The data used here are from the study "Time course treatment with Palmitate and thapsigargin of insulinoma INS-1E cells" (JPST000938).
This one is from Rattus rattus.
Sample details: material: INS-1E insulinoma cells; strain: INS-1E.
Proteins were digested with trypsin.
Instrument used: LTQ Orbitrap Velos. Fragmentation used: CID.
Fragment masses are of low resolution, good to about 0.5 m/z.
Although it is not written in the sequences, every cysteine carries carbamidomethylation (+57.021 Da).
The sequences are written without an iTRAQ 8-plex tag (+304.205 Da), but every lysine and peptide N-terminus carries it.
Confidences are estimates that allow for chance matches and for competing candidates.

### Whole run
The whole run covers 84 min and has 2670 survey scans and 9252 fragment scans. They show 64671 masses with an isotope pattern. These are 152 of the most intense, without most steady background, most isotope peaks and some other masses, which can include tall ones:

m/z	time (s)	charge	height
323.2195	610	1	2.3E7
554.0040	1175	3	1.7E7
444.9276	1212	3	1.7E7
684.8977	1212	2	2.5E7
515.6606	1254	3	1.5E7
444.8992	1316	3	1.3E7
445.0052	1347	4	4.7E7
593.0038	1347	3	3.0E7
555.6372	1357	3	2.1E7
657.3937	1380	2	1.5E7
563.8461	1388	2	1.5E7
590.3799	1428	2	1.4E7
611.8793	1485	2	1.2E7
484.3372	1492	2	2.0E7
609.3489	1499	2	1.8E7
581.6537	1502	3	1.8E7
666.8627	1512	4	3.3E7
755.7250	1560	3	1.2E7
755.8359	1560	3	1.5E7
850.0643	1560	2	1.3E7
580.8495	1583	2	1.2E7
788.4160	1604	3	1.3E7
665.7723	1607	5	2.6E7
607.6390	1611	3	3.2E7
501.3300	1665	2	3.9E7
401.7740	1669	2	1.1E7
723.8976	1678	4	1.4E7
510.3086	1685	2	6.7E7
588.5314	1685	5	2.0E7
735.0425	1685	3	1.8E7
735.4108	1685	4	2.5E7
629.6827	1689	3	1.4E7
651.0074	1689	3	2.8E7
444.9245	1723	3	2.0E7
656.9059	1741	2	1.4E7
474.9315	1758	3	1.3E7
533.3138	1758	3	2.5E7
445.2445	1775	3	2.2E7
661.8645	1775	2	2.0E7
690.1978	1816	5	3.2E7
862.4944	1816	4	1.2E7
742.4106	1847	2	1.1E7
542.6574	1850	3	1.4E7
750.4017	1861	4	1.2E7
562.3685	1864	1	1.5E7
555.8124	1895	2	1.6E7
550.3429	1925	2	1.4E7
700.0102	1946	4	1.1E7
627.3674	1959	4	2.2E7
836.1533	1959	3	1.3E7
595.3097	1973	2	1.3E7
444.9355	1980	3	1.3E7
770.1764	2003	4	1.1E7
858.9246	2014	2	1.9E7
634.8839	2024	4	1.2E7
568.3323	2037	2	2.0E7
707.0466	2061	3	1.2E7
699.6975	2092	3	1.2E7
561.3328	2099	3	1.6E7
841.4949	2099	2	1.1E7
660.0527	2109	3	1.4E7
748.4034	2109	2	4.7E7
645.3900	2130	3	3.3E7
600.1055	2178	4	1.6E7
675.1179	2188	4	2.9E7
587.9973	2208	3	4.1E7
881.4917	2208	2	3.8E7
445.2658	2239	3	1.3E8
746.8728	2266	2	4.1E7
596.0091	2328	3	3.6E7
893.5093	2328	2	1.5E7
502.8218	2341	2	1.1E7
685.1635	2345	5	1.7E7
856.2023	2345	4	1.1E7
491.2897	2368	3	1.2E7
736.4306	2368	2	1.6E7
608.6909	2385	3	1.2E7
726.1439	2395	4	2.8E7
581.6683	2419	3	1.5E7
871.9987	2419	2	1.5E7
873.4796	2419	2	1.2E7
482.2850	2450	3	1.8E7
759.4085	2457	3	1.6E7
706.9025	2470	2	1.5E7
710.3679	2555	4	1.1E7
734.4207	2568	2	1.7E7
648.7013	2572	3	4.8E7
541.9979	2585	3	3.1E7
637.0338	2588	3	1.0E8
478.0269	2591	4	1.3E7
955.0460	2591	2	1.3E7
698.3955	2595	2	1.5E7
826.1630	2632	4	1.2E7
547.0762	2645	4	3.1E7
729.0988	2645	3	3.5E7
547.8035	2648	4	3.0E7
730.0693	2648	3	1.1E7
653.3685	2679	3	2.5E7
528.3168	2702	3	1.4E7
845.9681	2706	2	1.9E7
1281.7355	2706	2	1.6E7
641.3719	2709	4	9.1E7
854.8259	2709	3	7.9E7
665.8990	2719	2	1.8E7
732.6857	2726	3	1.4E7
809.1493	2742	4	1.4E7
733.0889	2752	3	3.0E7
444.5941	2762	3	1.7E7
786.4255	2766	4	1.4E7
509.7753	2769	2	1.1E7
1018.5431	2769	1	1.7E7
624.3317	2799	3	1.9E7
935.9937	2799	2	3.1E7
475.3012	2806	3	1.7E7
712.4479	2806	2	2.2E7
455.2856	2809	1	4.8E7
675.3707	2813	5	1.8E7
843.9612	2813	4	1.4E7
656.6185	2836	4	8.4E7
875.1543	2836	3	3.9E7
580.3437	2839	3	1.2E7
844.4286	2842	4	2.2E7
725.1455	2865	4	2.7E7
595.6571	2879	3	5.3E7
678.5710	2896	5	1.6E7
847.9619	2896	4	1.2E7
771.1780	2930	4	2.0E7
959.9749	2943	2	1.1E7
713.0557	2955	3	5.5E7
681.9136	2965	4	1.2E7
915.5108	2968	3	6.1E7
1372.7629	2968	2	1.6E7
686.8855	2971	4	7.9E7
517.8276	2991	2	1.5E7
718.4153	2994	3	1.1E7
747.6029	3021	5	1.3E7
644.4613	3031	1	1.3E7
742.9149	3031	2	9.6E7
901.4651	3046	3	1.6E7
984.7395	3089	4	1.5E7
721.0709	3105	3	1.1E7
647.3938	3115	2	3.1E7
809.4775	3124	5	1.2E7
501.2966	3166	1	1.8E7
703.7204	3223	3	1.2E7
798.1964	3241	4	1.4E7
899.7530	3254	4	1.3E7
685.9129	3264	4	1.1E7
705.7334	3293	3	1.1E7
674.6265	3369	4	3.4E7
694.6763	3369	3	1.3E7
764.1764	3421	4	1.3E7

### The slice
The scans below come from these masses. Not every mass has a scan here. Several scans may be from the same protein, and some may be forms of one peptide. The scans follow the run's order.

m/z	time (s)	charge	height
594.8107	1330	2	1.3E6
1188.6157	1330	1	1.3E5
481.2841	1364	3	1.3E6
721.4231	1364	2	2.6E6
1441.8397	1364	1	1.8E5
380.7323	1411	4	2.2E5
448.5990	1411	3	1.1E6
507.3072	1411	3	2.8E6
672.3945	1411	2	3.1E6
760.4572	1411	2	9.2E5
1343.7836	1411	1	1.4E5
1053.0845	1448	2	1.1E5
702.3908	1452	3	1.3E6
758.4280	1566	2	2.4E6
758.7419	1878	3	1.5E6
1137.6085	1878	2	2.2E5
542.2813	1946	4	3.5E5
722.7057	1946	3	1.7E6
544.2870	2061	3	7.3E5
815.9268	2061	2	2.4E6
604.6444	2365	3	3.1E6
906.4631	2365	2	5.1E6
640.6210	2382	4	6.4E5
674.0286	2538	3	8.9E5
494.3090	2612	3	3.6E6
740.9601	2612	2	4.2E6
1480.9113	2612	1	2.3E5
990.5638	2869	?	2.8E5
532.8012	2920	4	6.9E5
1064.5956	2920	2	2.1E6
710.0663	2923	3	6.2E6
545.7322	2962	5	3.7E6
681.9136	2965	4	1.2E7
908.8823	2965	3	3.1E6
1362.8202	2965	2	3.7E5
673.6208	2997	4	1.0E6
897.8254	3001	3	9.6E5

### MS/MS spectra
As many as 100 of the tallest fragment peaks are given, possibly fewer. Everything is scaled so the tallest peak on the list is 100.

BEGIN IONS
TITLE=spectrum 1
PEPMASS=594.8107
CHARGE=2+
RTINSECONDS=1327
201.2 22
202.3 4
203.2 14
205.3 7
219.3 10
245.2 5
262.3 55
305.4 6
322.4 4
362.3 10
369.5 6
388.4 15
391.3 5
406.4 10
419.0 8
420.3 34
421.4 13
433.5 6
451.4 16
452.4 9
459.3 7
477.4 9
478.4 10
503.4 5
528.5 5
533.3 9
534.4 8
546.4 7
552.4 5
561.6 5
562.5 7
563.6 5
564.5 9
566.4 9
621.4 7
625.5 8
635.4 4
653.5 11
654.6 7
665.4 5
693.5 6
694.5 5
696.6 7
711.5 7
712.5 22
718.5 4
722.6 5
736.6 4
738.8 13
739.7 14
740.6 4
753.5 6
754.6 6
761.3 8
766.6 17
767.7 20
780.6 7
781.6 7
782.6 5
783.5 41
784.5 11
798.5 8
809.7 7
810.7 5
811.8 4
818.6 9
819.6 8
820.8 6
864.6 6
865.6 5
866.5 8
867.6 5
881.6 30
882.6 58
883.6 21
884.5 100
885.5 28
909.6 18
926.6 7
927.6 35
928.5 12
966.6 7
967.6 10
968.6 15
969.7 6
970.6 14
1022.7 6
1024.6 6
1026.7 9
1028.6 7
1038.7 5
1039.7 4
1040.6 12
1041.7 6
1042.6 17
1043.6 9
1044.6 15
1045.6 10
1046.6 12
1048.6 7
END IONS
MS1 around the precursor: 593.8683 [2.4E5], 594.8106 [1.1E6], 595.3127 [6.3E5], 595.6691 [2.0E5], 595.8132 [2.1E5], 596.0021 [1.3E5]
Ranking: {"TASFSESR": "99%"}
From: ATP-citrate synthase (Acly, P16638, Rattus norvegicus)
Explained peaks: 245.2 is y_2-NH3; 262.3 is y_2; 391.3 is y_3; 406.4 is b_1; 459.3 is b_2-H2O; 477.4 is b_2; 478.4 is y_4; 546.4 is b_3-H2O; 564.5 is b_3; 625.5 is y_5; 693.5 is b_4-H2O; 711.5 is b_4; 712.5 is y_6; 780.6 is b_5-H2O; 783.5 is y_7; 784.5 is y_7 M+1; 798.5 is b_5; 909.6 is b_6-H2O; 927.6 is b_6; 928.5 is b_6 M+1

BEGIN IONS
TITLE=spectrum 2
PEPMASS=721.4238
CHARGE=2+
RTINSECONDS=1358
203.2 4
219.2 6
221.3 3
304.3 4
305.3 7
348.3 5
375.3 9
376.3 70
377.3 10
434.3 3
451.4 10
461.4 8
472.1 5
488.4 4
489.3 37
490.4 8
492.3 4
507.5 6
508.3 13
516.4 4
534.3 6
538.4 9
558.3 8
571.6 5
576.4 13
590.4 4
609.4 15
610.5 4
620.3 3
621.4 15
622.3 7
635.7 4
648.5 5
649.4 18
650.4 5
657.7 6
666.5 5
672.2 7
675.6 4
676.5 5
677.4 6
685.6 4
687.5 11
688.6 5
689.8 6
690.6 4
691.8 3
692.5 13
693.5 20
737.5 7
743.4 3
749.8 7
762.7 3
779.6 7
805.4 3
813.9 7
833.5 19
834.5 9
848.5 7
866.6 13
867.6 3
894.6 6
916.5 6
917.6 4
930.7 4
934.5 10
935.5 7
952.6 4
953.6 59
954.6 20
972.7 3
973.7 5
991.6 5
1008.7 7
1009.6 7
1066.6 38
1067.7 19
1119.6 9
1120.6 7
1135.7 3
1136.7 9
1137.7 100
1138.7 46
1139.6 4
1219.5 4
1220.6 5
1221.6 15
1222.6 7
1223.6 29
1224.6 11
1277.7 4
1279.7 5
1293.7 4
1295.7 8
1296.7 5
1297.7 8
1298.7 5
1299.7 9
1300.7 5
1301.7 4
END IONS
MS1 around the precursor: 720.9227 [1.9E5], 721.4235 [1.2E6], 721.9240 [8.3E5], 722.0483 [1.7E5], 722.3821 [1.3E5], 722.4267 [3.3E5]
Ranking: {"AISEQTGK": "99%"}
From: ATP-citrate synthase (Acly, P16638, Rattus norvegicus)
Explained peaks: 348.3 is a_1; 376.3 is b_1; 377.3 is b_1 M+1; 451.4 is y_1; 461.4 is a_2; 489.3 is b_2; 508.3 is y_2; 558.3 is b_3-H2O; 576.4 is b_3; 609.4 is y_3; 610.5 is y_3 M+1; 677.4 is a_4; 687.5 is b_4-H2O; 688.6 is b_4-H2O M+1; 737.5 is y_4; 833.5 is b_5; 834.5 is b_5 M+1; 848.5 is y_5-H2O; 866.6 is y_5; 867.6 is y_5 M+1; 916.5 is b_6-H2O; 934.5 is b_6; 953.6 is y_6; 954.6 is y_6 M+1; 991.6 is b_7; 1066.6 is y_7; 1067.7 is y_7 M+1

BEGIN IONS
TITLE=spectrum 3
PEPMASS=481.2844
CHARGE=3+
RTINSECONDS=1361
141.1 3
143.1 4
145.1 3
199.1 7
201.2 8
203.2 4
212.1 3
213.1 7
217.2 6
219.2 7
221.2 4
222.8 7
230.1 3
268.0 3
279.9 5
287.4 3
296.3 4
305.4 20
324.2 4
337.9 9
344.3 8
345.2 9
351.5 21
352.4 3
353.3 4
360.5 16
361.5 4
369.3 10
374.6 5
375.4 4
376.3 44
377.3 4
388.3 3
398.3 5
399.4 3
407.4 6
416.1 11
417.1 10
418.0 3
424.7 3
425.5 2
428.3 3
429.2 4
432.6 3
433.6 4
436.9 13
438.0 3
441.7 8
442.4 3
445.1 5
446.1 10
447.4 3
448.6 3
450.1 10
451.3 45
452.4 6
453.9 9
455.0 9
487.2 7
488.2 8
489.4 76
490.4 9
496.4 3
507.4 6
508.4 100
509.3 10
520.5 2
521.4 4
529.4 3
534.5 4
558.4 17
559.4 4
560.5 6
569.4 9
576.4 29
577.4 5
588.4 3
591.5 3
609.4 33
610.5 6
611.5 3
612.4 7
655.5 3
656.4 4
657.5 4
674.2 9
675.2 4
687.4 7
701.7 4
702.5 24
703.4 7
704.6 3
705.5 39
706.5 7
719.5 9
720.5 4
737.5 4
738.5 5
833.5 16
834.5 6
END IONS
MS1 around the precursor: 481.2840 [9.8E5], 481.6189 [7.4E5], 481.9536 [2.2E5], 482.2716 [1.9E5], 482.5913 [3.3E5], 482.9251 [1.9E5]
The same neutral mass as scan 2, at another charge and at about the same time. Shared peaks include scan 2's b_1, b_2, b_3, b_5, y_1, y_2, y_3 and y_4.
Ranking: {"AISEQTGK": "99%"}
From: ATP-citrate synthase (Acly, P16638, Rattus norvegicus)
Explained peaks: 305.4 is y_3++; 344.3 is b_4-H2O++; 360.5 is y_4-H2O++; 369.3 is y_4++; 376.3 is b_1; 377.3 is b_1 M+1; 451.3 is y_1; 452.4 is y_1 M+1; 489.4 is b_2; 508.4 is y_2; 509.3 is y_2 M+1; 558.4 is b_3-H2O; 559.4 is b_3-H2O M+1; 576.4 is b_3; 577.4 is b_3 M+1; 609.4 is y_3; 610.5 is y_3 M+1; 705.5 is b_4; 706.5 is b_4 M+1; 719.5 is y_4-H2O; 737.5 is y_4; 833.5 is b_5; 834.5 is b_5 M+1

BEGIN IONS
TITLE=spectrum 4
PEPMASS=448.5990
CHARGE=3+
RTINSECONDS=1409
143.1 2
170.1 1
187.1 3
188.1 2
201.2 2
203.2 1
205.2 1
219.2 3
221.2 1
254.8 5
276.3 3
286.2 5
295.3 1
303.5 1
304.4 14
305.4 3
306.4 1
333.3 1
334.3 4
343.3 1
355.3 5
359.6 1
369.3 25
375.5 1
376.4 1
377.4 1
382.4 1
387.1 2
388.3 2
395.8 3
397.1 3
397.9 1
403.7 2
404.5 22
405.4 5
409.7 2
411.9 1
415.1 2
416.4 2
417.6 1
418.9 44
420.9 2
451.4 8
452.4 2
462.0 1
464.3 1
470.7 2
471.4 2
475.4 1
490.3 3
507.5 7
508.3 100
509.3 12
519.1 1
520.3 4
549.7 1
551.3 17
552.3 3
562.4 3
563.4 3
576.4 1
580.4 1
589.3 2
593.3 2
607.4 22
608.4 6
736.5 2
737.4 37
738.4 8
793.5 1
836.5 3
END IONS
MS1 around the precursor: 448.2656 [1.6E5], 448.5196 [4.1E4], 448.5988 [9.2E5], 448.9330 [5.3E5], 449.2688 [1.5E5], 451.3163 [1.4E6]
Ranking: {"VM(+15.99)GEVGK": "99%"}
From: ATP-citrate synthase (Acly, P16638, Rattus norvegicus)
Explained peaks: 254.8 is y_2++; 304.4 is y_3++; 418.9 is b_5++; 451.4 is y_1; 452.4 is y_1 M+1; 470.7 is y_6++; 508.3 is y_2; 509.3 is y_2 M+1; 551.3 is b_2; 552.3 is b_2 M+1; 607.4 is y_3; 736.5 is y_4; 737.4 is b_4; 738.4 is b_4 M+1; 836.5 is b_5

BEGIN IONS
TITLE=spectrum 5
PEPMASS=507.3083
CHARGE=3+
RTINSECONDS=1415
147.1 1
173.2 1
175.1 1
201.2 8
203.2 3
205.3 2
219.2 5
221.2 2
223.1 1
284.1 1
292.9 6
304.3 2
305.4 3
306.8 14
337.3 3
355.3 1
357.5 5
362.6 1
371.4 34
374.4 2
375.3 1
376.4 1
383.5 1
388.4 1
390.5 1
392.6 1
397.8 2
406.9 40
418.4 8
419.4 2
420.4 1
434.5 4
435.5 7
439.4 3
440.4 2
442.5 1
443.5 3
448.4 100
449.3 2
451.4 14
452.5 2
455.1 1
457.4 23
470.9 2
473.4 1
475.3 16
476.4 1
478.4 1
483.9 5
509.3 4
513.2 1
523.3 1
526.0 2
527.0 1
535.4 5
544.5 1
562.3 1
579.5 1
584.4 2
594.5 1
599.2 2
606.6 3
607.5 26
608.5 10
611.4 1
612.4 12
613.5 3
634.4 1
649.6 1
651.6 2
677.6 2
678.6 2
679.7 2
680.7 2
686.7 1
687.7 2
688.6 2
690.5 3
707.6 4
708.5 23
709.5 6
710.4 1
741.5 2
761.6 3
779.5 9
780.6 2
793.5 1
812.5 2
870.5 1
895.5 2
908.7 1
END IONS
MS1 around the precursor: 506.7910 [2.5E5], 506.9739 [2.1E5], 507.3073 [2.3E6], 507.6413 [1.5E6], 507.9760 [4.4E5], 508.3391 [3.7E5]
Ranking: {"LGHEATVGK": "99%"}
From: ATP-citrate synthase (Acly, P16638, Rattus norvegicus)
Explained peaks: 304.3 is y_3++; 306.8 is b_3++; 371.4 is b_4++; 406.9 is b_5++; 418.4 is b_1; 419.4 is b_1 M+1; 448.4 is b_6-H2O++; 451.4 is y_1; 452.5 is y_1 M+1; 457.4 is b_6++ or b_2-H2O; 475.3 is b_2; 476.4 is b_2 M+1; 535.4 is b_8++; 607.5 is y_3; 608.5 is y_3 M+1; 612.4 is b_3; 613.5 is b_3 M+1; 708.5 is y_4; 709.5 is y_4 M+1; 741.5 is b_4; 761.6 is y_5-H2O; 779.5 is y_5; 780.6 is y_5 M+1; 895.5 is b_6-H2O

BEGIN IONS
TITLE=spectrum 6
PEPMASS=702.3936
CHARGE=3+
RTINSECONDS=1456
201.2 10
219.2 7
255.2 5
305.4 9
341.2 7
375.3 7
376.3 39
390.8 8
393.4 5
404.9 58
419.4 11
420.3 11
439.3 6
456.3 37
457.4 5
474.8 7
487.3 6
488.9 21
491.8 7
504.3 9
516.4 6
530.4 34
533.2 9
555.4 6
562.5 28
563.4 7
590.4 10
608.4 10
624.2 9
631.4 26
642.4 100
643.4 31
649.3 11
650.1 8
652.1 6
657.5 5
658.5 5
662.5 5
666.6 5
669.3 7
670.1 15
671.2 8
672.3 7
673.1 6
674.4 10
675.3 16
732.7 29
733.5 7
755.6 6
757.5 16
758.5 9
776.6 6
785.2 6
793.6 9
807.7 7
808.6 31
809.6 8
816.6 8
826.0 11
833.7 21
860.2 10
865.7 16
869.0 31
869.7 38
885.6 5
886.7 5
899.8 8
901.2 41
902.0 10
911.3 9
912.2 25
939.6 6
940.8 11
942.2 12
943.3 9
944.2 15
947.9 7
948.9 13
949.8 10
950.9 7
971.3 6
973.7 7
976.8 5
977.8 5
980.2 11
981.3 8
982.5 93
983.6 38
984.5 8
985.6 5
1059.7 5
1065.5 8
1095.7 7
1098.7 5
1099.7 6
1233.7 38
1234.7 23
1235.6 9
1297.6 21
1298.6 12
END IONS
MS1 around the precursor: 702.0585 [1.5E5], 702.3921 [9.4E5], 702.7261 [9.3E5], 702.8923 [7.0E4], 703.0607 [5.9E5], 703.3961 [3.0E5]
Ranking: {"AKPAM(+15.99)PQDSVPSPR": "99%"}
From: ATP-citrate synthase (Acly, P16638, Rattus norvegicus)
Explained peaks: 255.2 is y_2-NH3; 341.2 is y_3-H2O; 376.3 is b_1; 404.9 is b_2++; 439.3 is y_4-NH3; 456.3 is y_4; 457.4 is y_4 M+1; 488.9 is b_4++; 491.8 is y_9++; 555.4 is y_5; 562.5 is b_5++; 642.4 is y_6; 643.4 is y_6 M+1; 649.3 is y_12++; 675.3 is b_7++; 732.7 is b_8++; 757.5 is y_7; 758.5 is y_7 M+1; 808.6 is b_2; 809.6 is b_2 M+1; 826.0 is b_10++; 976.8 is b_4; 982.5 is y_9; 983.6 is y_9 M+1; 1095.7 is a_5; 1297.6 is y_12; 1298.6 is y_12 M+1

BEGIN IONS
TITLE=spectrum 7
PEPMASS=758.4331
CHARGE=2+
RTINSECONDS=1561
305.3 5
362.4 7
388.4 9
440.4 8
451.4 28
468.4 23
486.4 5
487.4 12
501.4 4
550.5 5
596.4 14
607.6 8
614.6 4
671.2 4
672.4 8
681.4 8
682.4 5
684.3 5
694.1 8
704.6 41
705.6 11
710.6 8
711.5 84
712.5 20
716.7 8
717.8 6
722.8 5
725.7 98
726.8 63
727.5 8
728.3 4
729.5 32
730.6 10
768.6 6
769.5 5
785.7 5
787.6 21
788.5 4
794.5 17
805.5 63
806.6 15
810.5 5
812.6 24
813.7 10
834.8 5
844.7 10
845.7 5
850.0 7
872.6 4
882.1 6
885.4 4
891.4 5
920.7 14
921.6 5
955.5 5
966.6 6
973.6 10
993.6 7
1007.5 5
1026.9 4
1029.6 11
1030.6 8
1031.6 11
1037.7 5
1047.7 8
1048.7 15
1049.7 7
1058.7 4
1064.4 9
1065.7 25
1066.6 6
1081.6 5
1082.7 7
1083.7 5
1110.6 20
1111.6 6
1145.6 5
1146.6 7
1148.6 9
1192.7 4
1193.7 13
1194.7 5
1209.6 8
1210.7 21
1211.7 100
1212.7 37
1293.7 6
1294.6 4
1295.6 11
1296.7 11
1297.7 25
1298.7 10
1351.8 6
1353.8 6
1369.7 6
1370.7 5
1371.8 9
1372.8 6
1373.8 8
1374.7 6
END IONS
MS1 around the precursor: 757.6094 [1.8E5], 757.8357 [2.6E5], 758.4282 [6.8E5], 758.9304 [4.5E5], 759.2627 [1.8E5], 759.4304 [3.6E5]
Ranking: {"YQDTPGVK": "99%"}
From: ATP-citrate synthase (Acly, P16638, Rattus norvegicus)
Explained peaks: 440.4 is a_1; 451.4 is y_1; 468.4 is b_1; 550.5 is y_2; 596.4 is b_2; 607.6 is y_3; 704.6 is y_4; 705.6 is y_4 M+1; 711.5 is b_3; 712.5 is b_3 M+1; 787.6 is y_5-H2O; 794.5 is b_4-H2O; 805.5 is y_5; 806.6 is y_5 M+1; 812.6 is b_4; 813.7 is b_4 M+1; 920.7 is y_6; 921.6 is y_6 M+1; 966.6 is b_6; 1031.6 is y_7-NH3; 1037.7 is a_7; 1047.7 is b_7-H2O; 1048.7 is y_7; 1049.7 is y_7 M+1; 1065.7 is b_7; 1066.6 is b_7 M+1

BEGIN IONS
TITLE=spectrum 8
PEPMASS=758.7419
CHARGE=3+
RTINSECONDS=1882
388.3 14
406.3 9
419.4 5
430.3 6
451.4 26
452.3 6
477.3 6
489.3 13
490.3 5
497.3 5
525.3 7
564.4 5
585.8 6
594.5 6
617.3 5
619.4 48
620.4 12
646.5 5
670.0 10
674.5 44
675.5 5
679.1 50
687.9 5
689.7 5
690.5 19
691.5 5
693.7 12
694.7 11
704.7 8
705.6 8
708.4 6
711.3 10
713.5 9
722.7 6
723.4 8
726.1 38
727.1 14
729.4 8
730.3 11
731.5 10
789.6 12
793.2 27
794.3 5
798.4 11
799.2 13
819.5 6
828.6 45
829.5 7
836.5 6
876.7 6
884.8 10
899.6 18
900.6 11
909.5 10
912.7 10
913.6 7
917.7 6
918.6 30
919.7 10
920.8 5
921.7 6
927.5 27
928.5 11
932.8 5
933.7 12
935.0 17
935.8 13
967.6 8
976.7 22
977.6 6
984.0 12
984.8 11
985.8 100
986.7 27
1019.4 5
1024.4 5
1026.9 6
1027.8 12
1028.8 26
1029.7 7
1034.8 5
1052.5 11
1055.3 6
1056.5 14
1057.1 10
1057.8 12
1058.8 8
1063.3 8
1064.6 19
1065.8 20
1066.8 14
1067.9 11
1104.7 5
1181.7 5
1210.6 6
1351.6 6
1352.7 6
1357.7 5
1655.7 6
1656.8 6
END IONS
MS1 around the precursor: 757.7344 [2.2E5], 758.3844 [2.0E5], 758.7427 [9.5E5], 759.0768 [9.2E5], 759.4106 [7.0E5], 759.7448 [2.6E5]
Compared with scan 1, this peptide measures about 1085.60 Da heavier. The peaks in common include that scan's b_1, b_2, b_3, b_5 and b_6.
Ranking: {"TASFSESRADEVAPAK": "99%"}
From: ATP-citrate synthase (Acly, P16638, Rattus norvegicus)
Explained peaks: 406.3 is b_1; 451.4 is y_1; 452.3 is y_1 M+1; 477.3 is b_2; 564.4 is b_3; 585.8 is b_8++; 619.4 is y_3; 620.4 is y_3 M+1; 670.0 is b_10-H2O++; 674.5 is y_10++; 679.1 is b_10++; 690.5 is y_4; 691.5 is y_4 M+1; 789.6 is y_5; 793.2 is b_12++; 798.4 is b_5; 819.5 is b_13-H2O++; 828.6 is b_13++; 899.6 is y_14++; 909.5 is b_6-H2O; 912.7 is b_15++; 918.6 is y_6; 919.7 is y_6 M+1; 927.5 is b_6; 928.5 is b_6 M+1; 935.0 is y_15++; 1104.7 is y_8; 1655.7 is b_13; 1656.8 is b_13 M+1

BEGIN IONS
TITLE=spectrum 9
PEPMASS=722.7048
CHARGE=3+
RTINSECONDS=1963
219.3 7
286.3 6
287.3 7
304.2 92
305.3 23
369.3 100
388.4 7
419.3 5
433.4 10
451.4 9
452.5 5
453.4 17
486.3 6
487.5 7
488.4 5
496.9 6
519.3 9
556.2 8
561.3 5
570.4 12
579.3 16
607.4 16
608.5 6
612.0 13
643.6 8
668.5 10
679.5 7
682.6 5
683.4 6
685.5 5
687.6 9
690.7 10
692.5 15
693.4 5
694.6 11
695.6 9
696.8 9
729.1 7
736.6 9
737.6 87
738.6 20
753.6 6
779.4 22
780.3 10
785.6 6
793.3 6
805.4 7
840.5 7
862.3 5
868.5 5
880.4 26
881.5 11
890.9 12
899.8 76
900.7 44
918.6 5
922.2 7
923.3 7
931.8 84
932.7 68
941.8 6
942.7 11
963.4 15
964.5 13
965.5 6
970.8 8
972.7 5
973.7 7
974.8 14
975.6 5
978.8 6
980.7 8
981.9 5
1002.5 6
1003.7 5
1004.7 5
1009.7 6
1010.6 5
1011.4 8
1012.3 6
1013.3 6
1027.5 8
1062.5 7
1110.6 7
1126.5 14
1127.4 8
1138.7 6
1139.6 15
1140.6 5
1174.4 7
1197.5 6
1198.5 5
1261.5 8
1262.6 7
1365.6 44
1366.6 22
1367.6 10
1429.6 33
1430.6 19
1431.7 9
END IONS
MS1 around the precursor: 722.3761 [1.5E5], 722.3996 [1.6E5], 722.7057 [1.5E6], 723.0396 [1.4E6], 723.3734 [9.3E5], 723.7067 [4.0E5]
Ranking: {"KPASFM(+15.99)TSICDER": "99%"}
From: ATP-citrate synthase (Acly, P16638, Rattus norvegicus)
Explained peaks: 286.3 is y_2-H2O; 304.2 is y_2; 369.3 is b_1++; 419.3 is y_3; 453.4 is b_3++; 496.9 is b_4++; 570.4 is b_5++; 579.3 is y_4; 692.5 is y_5; 693.4 is y_5 M+1; 694.6 is b_7++; 737.6 is b_1; 738.6 is b_1 M+1; 779.4 is y_6; 780.3 is y_6 M+1; 880.4 is y_7; 881.5 is y_7 M+1; 931.8 is b_11++; 974.8 is b_4-H2O; 1027.5 is y_8; 1139.6 is b_5; 1140.6 is b_5 M+1; 1174.4 is y_9; 1261.5 is y_10; 1262.6 is y_10 M+1; 1429.6 is y_12; 1430.6 is y_12 M+1

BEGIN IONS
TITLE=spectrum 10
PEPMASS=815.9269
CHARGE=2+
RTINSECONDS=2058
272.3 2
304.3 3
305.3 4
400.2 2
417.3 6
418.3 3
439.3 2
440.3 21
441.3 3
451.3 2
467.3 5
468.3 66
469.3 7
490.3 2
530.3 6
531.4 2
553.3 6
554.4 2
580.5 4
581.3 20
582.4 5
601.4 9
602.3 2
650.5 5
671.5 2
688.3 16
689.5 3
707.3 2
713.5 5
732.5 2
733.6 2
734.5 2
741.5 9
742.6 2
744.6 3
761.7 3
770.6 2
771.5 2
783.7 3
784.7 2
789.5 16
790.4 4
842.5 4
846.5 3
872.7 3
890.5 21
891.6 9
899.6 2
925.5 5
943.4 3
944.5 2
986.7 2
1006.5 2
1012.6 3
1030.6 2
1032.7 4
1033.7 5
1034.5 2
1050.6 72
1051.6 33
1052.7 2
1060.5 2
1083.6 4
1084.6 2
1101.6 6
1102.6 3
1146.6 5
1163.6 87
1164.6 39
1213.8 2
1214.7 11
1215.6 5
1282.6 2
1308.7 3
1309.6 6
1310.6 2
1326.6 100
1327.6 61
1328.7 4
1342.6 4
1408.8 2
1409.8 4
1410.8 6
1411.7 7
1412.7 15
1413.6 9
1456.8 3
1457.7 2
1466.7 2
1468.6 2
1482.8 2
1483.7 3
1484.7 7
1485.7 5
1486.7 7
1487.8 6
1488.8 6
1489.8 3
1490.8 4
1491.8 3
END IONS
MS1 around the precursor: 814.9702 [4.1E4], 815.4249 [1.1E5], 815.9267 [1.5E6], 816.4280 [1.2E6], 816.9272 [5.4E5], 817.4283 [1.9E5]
Ranking: {"YICTTSAIQNR": "99%"}
From: ATP-citrate synthase (Acly, P16638, Rattus norvegicus)
Explained peaks: 400.2 is y_3-NH3; 417.3 is y_3; 440.3 is a_1; 468.3 is b_1; 469.3 is b_1 M+1; 530.3 is y_4; 531.4 is y_4 M+1; 553.3 is a_2; 581.3 is b_2; 601.4 is y_5; 602.3 is y_5 M+1; 688.3 is y_6; 689.5 is y_6 M+1; 741.5 is b_3; 742.6 is b_3 M+1; 789.5 is y_7; 790.4 is y_7 M+1; 842.5 is b_4; 890.5 is y_8; 891.6 is y_8 M+1; 925.5 is b_5-H2O; 943.4 is b_5; 944.5 is b_5 M+1; 1012.6 is b_6-H2O; 1030.6 is b_6; 1050.6 is y_9; 1051.6 is y_9 M+1; 1083.6 is b_7-H2O; 1084.6 is b_7-H2O M+1; 1101.6 is b_7; 1102.6 is b_7 M+1; 1146.6 is y_10-NH3; 1163.6 is y_10; 1164.6 is y_10 M+1; 1214.7 is b_8; 1215.6 is b_8 M+1; 1456.8 is b_10; 1457.7 is b_10 M+1

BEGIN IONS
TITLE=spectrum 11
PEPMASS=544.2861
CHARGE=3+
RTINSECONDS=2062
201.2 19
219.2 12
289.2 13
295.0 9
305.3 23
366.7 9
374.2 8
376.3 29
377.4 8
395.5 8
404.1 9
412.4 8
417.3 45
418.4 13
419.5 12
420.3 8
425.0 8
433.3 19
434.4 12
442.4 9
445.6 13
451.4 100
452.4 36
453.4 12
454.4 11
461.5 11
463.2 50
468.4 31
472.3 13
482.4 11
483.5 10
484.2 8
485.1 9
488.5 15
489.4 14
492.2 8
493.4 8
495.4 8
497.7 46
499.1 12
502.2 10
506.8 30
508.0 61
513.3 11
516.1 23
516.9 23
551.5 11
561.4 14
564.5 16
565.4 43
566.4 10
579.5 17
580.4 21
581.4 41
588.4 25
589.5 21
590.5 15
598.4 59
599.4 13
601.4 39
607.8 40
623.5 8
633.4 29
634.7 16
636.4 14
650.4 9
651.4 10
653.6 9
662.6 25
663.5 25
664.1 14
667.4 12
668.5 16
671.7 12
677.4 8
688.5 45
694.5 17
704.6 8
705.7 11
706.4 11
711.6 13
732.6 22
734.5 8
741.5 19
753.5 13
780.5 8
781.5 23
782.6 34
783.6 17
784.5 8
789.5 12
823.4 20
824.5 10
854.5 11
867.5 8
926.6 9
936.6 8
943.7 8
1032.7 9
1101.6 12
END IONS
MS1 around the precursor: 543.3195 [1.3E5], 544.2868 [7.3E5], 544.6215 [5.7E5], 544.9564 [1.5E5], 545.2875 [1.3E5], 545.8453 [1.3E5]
The same neutral mass as scan 10, at another charge and at about the same time. Shared peaks include scan 10's b_2, b_3, b_5, b_7, y_3, y_5, y_6 and y_7.
Ranking: {"YICTTSAIQNR": "90%"}
From: ATP-citrate synthase (Acly, P16638, Rattus norvegicus)
Explained peaks: 289.2 is y_2; 395.5 is y_7++; 417.3 is y_3; 418.4 is y_3 M+1; 468.4 is b_1; 472.3 is b_5++; 516.1 is b_6++; 551.5 is b_7++; 581.4 is b_2; 601.4 is y_5; 607.8 is b_8++; 688.5 is y_6; 741.5 is b_3; 789.5 is y_7; 943.7 is b_5; 1101.6 is b_7

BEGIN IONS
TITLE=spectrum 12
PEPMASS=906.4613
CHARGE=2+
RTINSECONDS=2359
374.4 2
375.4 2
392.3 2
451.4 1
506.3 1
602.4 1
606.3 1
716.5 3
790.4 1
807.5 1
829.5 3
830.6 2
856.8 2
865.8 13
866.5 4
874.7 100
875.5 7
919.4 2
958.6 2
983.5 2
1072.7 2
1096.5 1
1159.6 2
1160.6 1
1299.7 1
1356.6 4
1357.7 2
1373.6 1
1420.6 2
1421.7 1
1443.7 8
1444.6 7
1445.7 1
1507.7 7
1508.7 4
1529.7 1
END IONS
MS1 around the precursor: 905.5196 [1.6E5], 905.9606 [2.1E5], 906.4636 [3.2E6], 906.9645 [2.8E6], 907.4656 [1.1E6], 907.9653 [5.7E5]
Ranking: {"SGGM(+15.99)SNELNNIISR": "90%"}
From: ATP-citrate synthase (Acly, P16638, Rattus norvegicus)
Explained peaks: 392.3 is b_1; 506.3 is b_3; 602.4 is y_5; 716.5 is y_6; 829.5 is y_7; 830.6 is y_7 M+1; 983.5 is b_7; 1096.5 is b_8; 1159.6 is y_10; 1160.6 is y_10 M+1

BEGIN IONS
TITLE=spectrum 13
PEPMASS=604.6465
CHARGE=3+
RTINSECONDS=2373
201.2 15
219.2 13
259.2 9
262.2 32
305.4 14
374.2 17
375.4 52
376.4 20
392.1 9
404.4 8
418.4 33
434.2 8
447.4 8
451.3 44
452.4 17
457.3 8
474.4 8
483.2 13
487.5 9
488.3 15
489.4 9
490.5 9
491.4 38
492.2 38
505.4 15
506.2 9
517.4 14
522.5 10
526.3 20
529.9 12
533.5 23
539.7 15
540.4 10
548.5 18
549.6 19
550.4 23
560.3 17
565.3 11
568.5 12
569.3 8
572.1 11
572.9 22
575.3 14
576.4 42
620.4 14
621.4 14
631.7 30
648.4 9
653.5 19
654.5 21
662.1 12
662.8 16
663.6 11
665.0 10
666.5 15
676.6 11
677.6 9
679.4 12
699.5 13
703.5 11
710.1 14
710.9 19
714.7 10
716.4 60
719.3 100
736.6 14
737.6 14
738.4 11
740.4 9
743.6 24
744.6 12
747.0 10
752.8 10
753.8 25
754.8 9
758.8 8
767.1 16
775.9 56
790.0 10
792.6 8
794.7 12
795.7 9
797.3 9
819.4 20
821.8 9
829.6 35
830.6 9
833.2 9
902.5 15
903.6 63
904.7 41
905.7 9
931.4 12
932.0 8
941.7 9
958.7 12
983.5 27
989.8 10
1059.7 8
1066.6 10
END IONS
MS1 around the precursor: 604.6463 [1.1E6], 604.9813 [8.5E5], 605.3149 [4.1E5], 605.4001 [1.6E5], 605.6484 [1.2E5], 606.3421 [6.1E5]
Same neutral mass as scan 12, at another charge and at about the same time. The peaks in common include that scan's b_7, y_6 and y_7.
Ranking: {"SGGM(+15.99)SNELNNIISR": "90%"}
From: ATP-citrate synthase (Acly, P16638, Rattus norvegicus)
Explained peaks: 262.2 is y_2; 375.4 is y_3; 488.3 is y_4; 716.4 is y_6; 719.3 is b_11++; 740.4 is b_5; 775.9 is b_12++; 829.6 is y_7; 830.6 is y_7 M+1; 958.7 is y_8; 983.5 is b_7

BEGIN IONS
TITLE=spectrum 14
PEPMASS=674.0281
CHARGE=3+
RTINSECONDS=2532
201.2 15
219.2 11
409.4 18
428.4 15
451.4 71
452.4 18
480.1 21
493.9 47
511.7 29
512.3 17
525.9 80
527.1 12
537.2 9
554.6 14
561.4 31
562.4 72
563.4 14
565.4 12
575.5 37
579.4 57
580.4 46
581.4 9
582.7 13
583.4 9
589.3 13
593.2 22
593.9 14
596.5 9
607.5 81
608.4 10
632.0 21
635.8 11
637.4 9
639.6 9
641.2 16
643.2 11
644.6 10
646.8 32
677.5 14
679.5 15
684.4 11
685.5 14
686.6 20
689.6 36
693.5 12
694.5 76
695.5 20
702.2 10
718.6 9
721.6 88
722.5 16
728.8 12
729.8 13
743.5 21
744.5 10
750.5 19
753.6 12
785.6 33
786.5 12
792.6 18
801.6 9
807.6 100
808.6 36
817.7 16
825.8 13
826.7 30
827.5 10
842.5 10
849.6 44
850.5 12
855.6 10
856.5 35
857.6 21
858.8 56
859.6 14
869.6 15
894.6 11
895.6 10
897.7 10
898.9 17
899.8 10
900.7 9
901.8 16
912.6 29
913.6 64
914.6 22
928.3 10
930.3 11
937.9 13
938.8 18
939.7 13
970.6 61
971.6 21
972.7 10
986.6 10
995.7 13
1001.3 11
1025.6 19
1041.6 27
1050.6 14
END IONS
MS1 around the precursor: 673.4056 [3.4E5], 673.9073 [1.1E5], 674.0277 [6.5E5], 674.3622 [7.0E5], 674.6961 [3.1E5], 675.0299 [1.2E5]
Ranking: {"SM(+15.99)GFIGHYLDQK": "99%"}
From: ATP-citrate synthase (Acly, P16638, Rattus norvegicus)
Explained peaks: 451.4 is y_1; 452.4 is y_1 M+1; 525.9 is b_7++; 554.6 is y_6++; 561.4 is y_2-H2O; 579.4 is y_2; 607.5 is b_8++; 639.6 is y_8++; 694.5 is y_3; 695.5 is y_3 M+1; 721.6 is b_10++; 743.5 is b_4; 744.5 is b_4 M+1; 785.6 is b_11++; 807.6 is y_4; 808.6 is y_4 M+1; 856.5 is b_5; 857.6 is b_5 M+1; 913.6 is b_6; 914.6 is b_6 M+1; 970.6 is y_5; 971.6 is y_5 M+1; 1050.6 is b_7

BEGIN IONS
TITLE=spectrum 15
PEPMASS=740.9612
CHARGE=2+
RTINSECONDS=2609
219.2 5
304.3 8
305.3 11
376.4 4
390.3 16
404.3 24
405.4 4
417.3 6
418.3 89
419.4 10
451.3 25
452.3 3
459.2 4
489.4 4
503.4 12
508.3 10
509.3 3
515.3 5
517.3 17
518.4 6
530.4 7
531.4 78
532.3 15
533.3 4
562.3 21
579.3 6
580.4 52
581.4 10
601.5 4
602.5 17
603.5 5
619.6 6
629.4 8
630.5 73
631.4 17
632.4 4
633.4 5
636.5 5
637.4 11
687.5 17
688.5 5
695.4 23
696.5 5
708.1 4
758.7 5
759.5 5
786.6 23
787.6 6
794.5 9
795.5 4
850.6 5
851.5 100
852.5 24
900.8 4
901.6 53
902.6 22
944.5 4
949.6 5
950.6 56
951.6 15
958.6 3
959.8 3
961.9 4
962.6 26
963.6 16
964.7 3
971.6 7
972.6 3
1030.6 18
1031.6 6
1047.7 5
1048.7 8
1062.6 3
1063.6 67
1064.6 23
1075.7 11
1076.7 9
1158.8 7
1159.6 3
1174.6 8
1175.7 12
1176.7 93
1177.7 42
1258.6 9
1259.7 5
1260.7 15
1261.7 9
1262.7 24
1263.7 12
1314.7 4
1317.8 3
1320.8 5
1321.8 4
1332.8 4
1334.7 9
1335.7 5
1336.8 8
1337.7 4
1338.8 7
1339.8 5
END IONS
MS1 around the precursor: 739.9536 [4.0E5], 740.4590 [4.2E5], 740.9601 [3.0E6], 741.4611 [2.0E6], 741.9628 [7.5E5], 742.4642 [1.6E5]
Ranking: {"LLVGVDEK": "99%"}
From: ATP-citrate synthase (Acly, P16638, Rattus norvegicus)
Explained peaks: 390.3 is a_1; 418.3 is b_1; 419.4 is b_1 M+1; 451.3 is y_1; 452.3 is y_1 M+1; 503.4 is a_2; 531.4 is b_2; 532.3 is b_2 M+1; 562.3 is y_2-H2O; 580.4 is y_2; 581.4 is y_2 M+1; 602.5 is a_3; 630.5 is b_3; 631.4 is b_3 M+1; 687.5 is b_4; 688.5 is b_4 M+1; 695.4 is y_3; 696.5 is y_3 M+1; 786.6 is b_5; 787.6 is b_5 M+1; 794.5 is y_4; 795.5 is y_4 M+1; 851.5 is y_5; 852.5 is y_5 M+1; 901.6 is b_6; 902.6 is b_6 M+1; 950.6 is y_6; 951.6 is y_6 M+1; 1030.6 is b_7; 1031.6 is b_7 M+1; 1063.6 is y_7; 1064.6 is y_7 M+1

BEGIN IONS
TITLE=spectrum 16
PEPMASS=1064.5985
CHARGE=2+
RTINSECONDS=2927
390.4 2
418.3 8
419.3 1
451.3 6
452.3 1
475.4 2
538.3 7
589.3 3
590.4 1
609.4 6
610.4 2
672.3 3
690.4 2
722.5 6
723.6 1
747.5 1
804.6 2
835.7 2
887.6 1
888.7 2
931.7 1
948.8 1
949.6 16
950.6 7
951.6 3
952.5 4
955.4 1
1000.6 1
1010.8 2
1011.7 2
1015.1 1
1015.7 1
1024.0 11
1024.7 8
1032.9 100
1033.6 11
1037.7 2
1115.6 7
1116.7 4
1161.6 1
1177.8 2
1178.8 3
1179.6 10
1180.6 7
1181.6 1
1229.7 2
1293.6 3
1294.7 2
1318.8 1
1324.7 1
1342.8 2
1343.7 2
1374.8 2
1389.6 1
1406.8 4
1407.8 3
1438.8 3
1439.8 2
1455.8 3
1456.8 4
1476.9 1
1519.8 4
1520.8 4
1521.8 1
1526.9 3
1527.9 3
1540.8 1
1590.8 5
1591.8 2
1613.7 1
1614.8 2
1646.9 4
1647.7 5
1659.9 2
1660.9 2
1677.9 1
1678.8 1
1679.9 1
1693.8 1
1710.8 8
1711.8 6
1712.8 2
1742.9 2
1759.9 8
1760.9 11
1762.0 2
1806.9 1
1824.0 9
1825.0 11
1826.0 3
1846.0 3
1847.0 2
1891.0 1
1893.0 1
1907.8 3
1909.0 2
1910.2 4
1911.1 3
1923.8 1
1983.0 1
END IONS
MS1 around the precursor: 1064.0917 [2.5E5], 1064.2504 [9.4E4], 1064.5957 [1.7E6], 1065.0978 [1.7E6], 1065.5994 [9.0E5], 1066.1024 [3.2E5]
Ranking: {"IGNTGGM(+15.99)LDNILASK": "99%"}
From: ATP-citrate synthase (Acly, P16638, Rattus norvegicus)
Explained peaks: 418.3 is b_1; 419.3 is b_1 M+1; 451.3 is y_1; 452.3 is y_1 M+1; 475.4 is b_2; 538.3 is y_2; 609.4 is y_3; 610.4 is y_3 M+1; 672.3 is b_4-H2O; 722.5 is y_4; 723.6 is y_4 M+1; 835.7 is y_5; 949.6 is y_6; 950.6 is y_6 M+1; 1177.8 is y_8; 1179.6 is b_9; 1180.6 is b_9 M+1; 1293.6 is b_10; 1294.7 is b_10 M+1; 1406.8 is b_11; 1407.8 is b_11 M+1; 1438.8 is y_11; 1439.8 is y_11 M+1; 1519.8 is b_12; 1520.8 is b_12 M+1; 1590.8 is b_13; 1591.8 is b_13 M+1; 1710.8 is y_14; 1711.8 is y_14 M+1

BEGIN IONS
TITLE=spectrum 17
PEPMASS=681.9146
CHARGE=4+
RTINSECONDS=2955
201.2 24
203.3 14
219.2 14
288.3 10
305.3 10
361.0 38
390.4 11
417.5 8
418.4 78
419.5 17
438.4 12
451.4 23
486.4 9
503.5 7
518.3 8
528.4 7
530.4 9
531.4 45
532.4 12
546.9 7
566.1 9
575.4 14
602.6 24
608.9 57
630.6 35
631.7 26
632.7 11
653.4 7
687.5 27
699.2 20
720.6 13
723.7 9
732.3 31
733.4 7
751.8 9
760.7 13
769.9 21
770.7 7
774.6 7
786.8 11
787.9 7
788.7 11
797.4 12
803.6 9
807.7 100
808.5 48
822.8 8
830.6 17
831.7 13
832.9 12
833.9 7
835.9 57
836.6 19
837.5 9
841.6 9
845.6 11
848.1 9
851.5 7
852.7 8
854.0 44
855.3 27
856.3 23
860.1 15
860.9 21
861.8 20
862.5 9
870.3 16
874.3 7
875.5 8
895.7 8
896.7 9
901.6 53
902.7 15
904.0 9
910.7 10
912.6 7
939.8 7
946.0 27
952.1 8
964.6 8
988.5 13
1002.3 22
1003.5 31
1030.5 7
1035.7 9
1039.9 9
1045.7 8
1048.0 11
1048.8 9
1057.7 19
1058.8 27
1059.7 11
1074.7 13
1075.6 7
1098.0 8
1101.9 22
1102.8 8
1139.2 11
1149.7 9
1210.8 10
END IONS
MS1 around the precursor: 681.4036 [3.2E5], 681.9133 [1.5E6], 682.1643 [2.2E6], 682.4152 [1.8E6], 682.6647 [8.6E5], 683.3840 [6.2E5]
Relative to scan 15, this peptide measures about 1243.72 Da heavier. Shared peaks include scan 15's b_1, b_2, b_3, b_4 and b_6.
Ranking: {"LLVGVDEKLNAEDIKR": "99%"}
From: ATP-citrate synthase (Acly, P16638, Rattus norvegicus)
Explained peaks: 361.0 is y_3++; 390.4 is a_1; 418.4 is b_1; 419.5 is b_1 M+1; 503.5 is a_2; 518.3 is y_6++; 531.4 is b_2; 532.4 is b_2 M+1; 575.4 is y_7++; 608.9 is y_10+++; 630.6 is b_3; 687.5 is b_4; 720.6 is y_3; 732.3 is b_8++ or y_14+++; 788.7 is b_9++; 845.6 is b_10++; 848.1 is y_9++; 901.6 is b_6; 902.7 is b_6 M+1; 912.6 is y_10++; 964.6 is y_5; 1003.5 is b_13++; 1035.7 is y_6; 1098.0 is y_14++; 1149.7 is y_7

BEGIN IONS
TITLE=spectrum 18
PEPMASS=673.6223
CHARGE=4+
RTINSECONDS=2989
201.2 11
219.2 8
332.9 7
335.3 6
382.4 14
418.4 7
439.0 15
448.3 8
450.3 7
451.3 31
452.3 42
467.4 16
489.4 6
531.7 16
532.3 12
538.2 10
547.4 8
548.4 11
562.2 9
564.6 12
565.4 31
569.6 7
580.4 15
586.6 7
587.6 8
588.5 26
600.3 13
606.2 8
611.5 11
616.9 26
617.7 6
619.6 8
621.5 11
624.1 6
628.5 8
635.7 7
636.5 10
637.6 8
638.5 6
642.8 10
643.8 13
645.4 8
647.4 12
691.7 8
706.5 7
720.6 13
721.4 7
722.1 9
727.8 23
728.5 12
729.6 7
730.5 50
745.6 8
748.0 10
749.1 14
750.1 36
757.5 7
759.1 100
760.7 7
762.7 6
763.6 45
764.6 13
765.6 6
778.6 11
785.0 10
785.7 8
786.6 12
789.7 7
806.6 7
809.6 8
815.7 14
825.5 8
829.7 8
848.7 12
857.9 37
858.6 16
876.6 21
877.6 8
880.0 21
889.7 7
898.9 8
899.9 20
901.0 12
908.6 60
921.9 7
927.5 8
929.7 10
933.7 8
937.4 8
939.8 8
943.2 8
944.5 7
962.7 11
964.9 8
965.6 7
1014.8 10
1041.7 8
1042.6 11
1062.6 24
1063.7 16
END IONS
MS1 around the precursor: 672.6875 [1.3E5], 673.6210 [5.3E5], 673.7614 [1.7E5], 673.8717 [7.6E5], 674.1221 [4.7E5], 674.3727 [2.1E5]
Ranking: {"M(+15.99)IVVLGEIGGTEEYKICR": "99%"}
From: ATP-citrate synthase (Acly, P16638, Rattus norvegicus)
Explained peaks: 335.3 is y_2; 448.3 is y_3; 452.3 is b_1; 547.4 is b_2-H2O; 565.4 is b_2; 616.9 is b_9++; 636.5 is b_10-H2O++ or a_3; 645.4 is b_10++; 730.5 is y_9++; 745.6 is b_4-H2O; 750.1 is y_10-H2O++; 759.1 is y_10++; 763.6 is b_4; 764.6 is b_4 M+1; 815.7 is y_11++; 858.6 is b_5-H2O; 876.6 is b_5; 877.6 is b_5 M+1; 880.0 is y_12++; 908.6 is y_13++; 933.7 is b_6; 1014.8 is y_15++; 1062.6 is b_7; 1063.7 is b_7 M+1

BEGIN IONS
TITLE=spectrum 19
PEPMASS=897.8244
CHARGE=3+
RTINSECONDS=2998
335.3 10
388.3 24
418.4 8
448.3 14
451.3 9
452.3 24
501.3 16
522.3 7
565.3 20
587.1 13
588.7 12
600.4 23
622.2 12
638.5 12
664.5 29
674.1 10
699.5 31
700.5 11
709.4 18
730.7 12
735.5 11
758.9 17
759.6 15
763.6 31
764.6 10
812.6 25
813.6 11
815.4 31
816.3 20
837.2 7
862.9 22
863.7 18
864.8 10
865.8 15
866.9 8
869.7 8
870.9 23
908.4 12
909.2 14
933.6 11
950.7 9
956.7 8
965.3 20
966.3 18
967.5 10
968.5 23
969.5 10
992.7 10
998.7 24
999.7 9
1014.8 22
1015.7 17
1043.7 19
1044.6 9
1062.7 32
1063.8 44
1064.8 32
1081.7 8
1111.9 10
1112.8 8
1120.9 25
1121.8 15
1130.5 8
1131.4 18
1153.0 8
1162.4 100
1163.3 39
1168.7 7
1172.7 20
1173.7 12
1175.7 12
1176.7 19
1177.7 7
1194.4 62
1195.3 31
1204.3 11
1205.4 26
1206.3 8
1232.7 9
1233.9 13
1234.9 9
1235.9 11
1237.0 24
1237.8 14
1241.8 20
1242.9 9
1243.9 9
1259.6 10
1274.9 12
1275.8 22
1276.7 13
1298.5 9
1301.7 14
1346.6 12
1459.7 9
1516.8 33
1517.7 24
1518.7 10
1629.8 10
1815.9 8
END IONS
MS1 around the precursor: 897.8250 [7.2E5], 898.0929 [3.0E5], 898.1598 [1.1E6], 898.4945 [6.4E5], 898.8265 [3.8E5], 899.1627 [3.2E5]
Same neutral mass as scan 18, at another charge and at about the same time. The peaks in common include that scan's b_7, y_2, y_3, y_9++, y_10++, y_11++, y_13++ and y_15++.
Ranking: {"M(+15.99)IVVLGEIGGTEEYKICR": "99%"}
From: ATP-citrate synthase (Acly, P16638, Rattus norvegicus)
Explained peaks: 335.3 is y_2; 448.3 is y_3; 452.3 is b_1; 522.3 is y_5++; 565.3 is b_2; 587.1 is y_6++ or y_12+++; 664.5 is b_3; 730.7 is y_9++; 735.5 is a_4; 758.9 is y_10++; 763.6 is b_4; 764.6 is b_4 M+1; 815.4 is y_11++; 908.4 is y_13++; 933.6 is b_6; 965.3 is y_14++; 1014.8 is y_15++; 1043.7 is y_5; 1062.7 is b_7; 1063.8 is y_16++; 1120.9 is y_17++; 1172.7 is y_6; 1173.7 is y_6 M+1; 1175.7 is b_8; 1232.7 is b_9; 1259.6 is b_17++; 1301.7 is y_7; 1459.7 is y_9; 1516.8 is y_10; 1517.7 is y_10 M+1; 1629.8 is y_11; 1815.9 is y_13

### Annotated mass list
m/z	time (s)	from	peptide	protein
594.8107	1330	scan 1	TASFSESR	Acly
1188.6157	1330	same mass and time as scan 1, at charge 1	TASFSESR	Acly
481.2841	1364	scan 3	AISEQTGK	Acly
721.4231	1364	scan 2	AISEQTGK	Acly
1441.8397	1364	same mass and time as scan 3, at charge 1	AISEQTGK	Acly
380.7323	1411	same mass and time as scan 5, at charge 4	LGHEATVGK	Acly
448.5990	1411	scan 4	VM(+15.99)GEVGK	Acly
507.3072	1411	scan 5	LGHEATVGK	Acly
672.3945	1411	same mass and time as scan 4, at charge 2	VM(+15.99)GEVGK	Acly
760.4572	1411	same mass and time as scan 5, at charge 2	LGHEATVGK	Acly
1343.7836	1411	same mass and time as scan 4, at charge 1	VM(+15.99)GEVGK	Acly
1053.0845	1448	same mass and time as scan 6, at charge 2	AKPAM(+15.99)PQDSVPSPR	Acly
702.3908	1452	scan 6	AKPAM(+15.99)PQDSVPSPR	Acly
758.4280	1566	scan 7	YQDTPGVK	Acly
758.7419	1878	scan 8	TASFSESRADEVAPAK	Acly
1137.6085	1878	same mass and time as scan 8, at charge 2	TASFSESRADEVAPAK	Acly
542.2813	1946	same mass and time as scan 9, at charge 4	KPASFM(+15.99)TSICDER	Acly
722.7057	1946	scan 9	KPASFM(+15.99)TSICDER	Acly
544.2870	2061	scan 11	YICTTSAIQNR	Acly
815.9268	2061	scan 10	YICTTSAIQNR	Acly
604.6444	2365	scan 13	SGGM(+15.99)SNELNNIISR	Acly
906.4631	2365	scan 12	SGGM(+15.99)SNELNNIISR	Acly
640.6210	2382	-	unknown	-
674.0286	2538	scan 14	SM(+15.99)GFIGHYLDQK	Acly
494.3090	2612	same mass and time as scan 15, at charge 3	LLVGVDEK	Acly
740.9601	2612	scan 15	LLVGVDEK	Acly
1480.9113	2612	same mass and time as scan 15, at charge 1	LLVGVDEK	Acly
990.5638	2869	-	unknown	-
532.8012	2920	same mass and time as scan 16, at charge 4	IGNTGGM(+15.99)LDNILASK	Acly
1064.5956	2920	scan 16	IGNTGGM(+15.99)LDNILASK	Acly
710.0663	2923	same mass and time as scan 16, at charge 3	IGNTGGM(+15.99)LDNILASK	Acly
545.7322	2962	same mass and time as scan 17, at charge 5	LLVGVDEKLNAEDIKR	Acly
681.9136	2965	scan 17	LLVGVDEKLNAEDIKR	Acly
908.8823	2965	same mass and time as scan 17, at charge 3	LLVGVDEKLNAEDIKR	Acly
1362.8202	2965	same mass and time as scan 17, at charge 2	LLVGVDEKLNAEDIKR	Acly
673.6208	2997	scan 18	M(+15.99)IVVLGEIGGTEEYKICR	Acly
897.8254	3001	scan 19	M(+15.99)IVVLGEIGGTEEYKICR	Acly

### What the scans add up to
- Scans 1, 2, 3, 4, 5, 6, 7, 8, 9, 10, 11, 12, 13, 14, 15, 16, 17, 18 and 19: 15 peptides of ATP-citrate synthase (Acly, P16638, Rattus norvegicus). These scans cover residues 5-12, 18-28, 89-97, 152-167, 390-396, 452-467, 469-482, 635-649, 662-675, 703-728, 835-847 and 1065-1076 of its 1100 residues.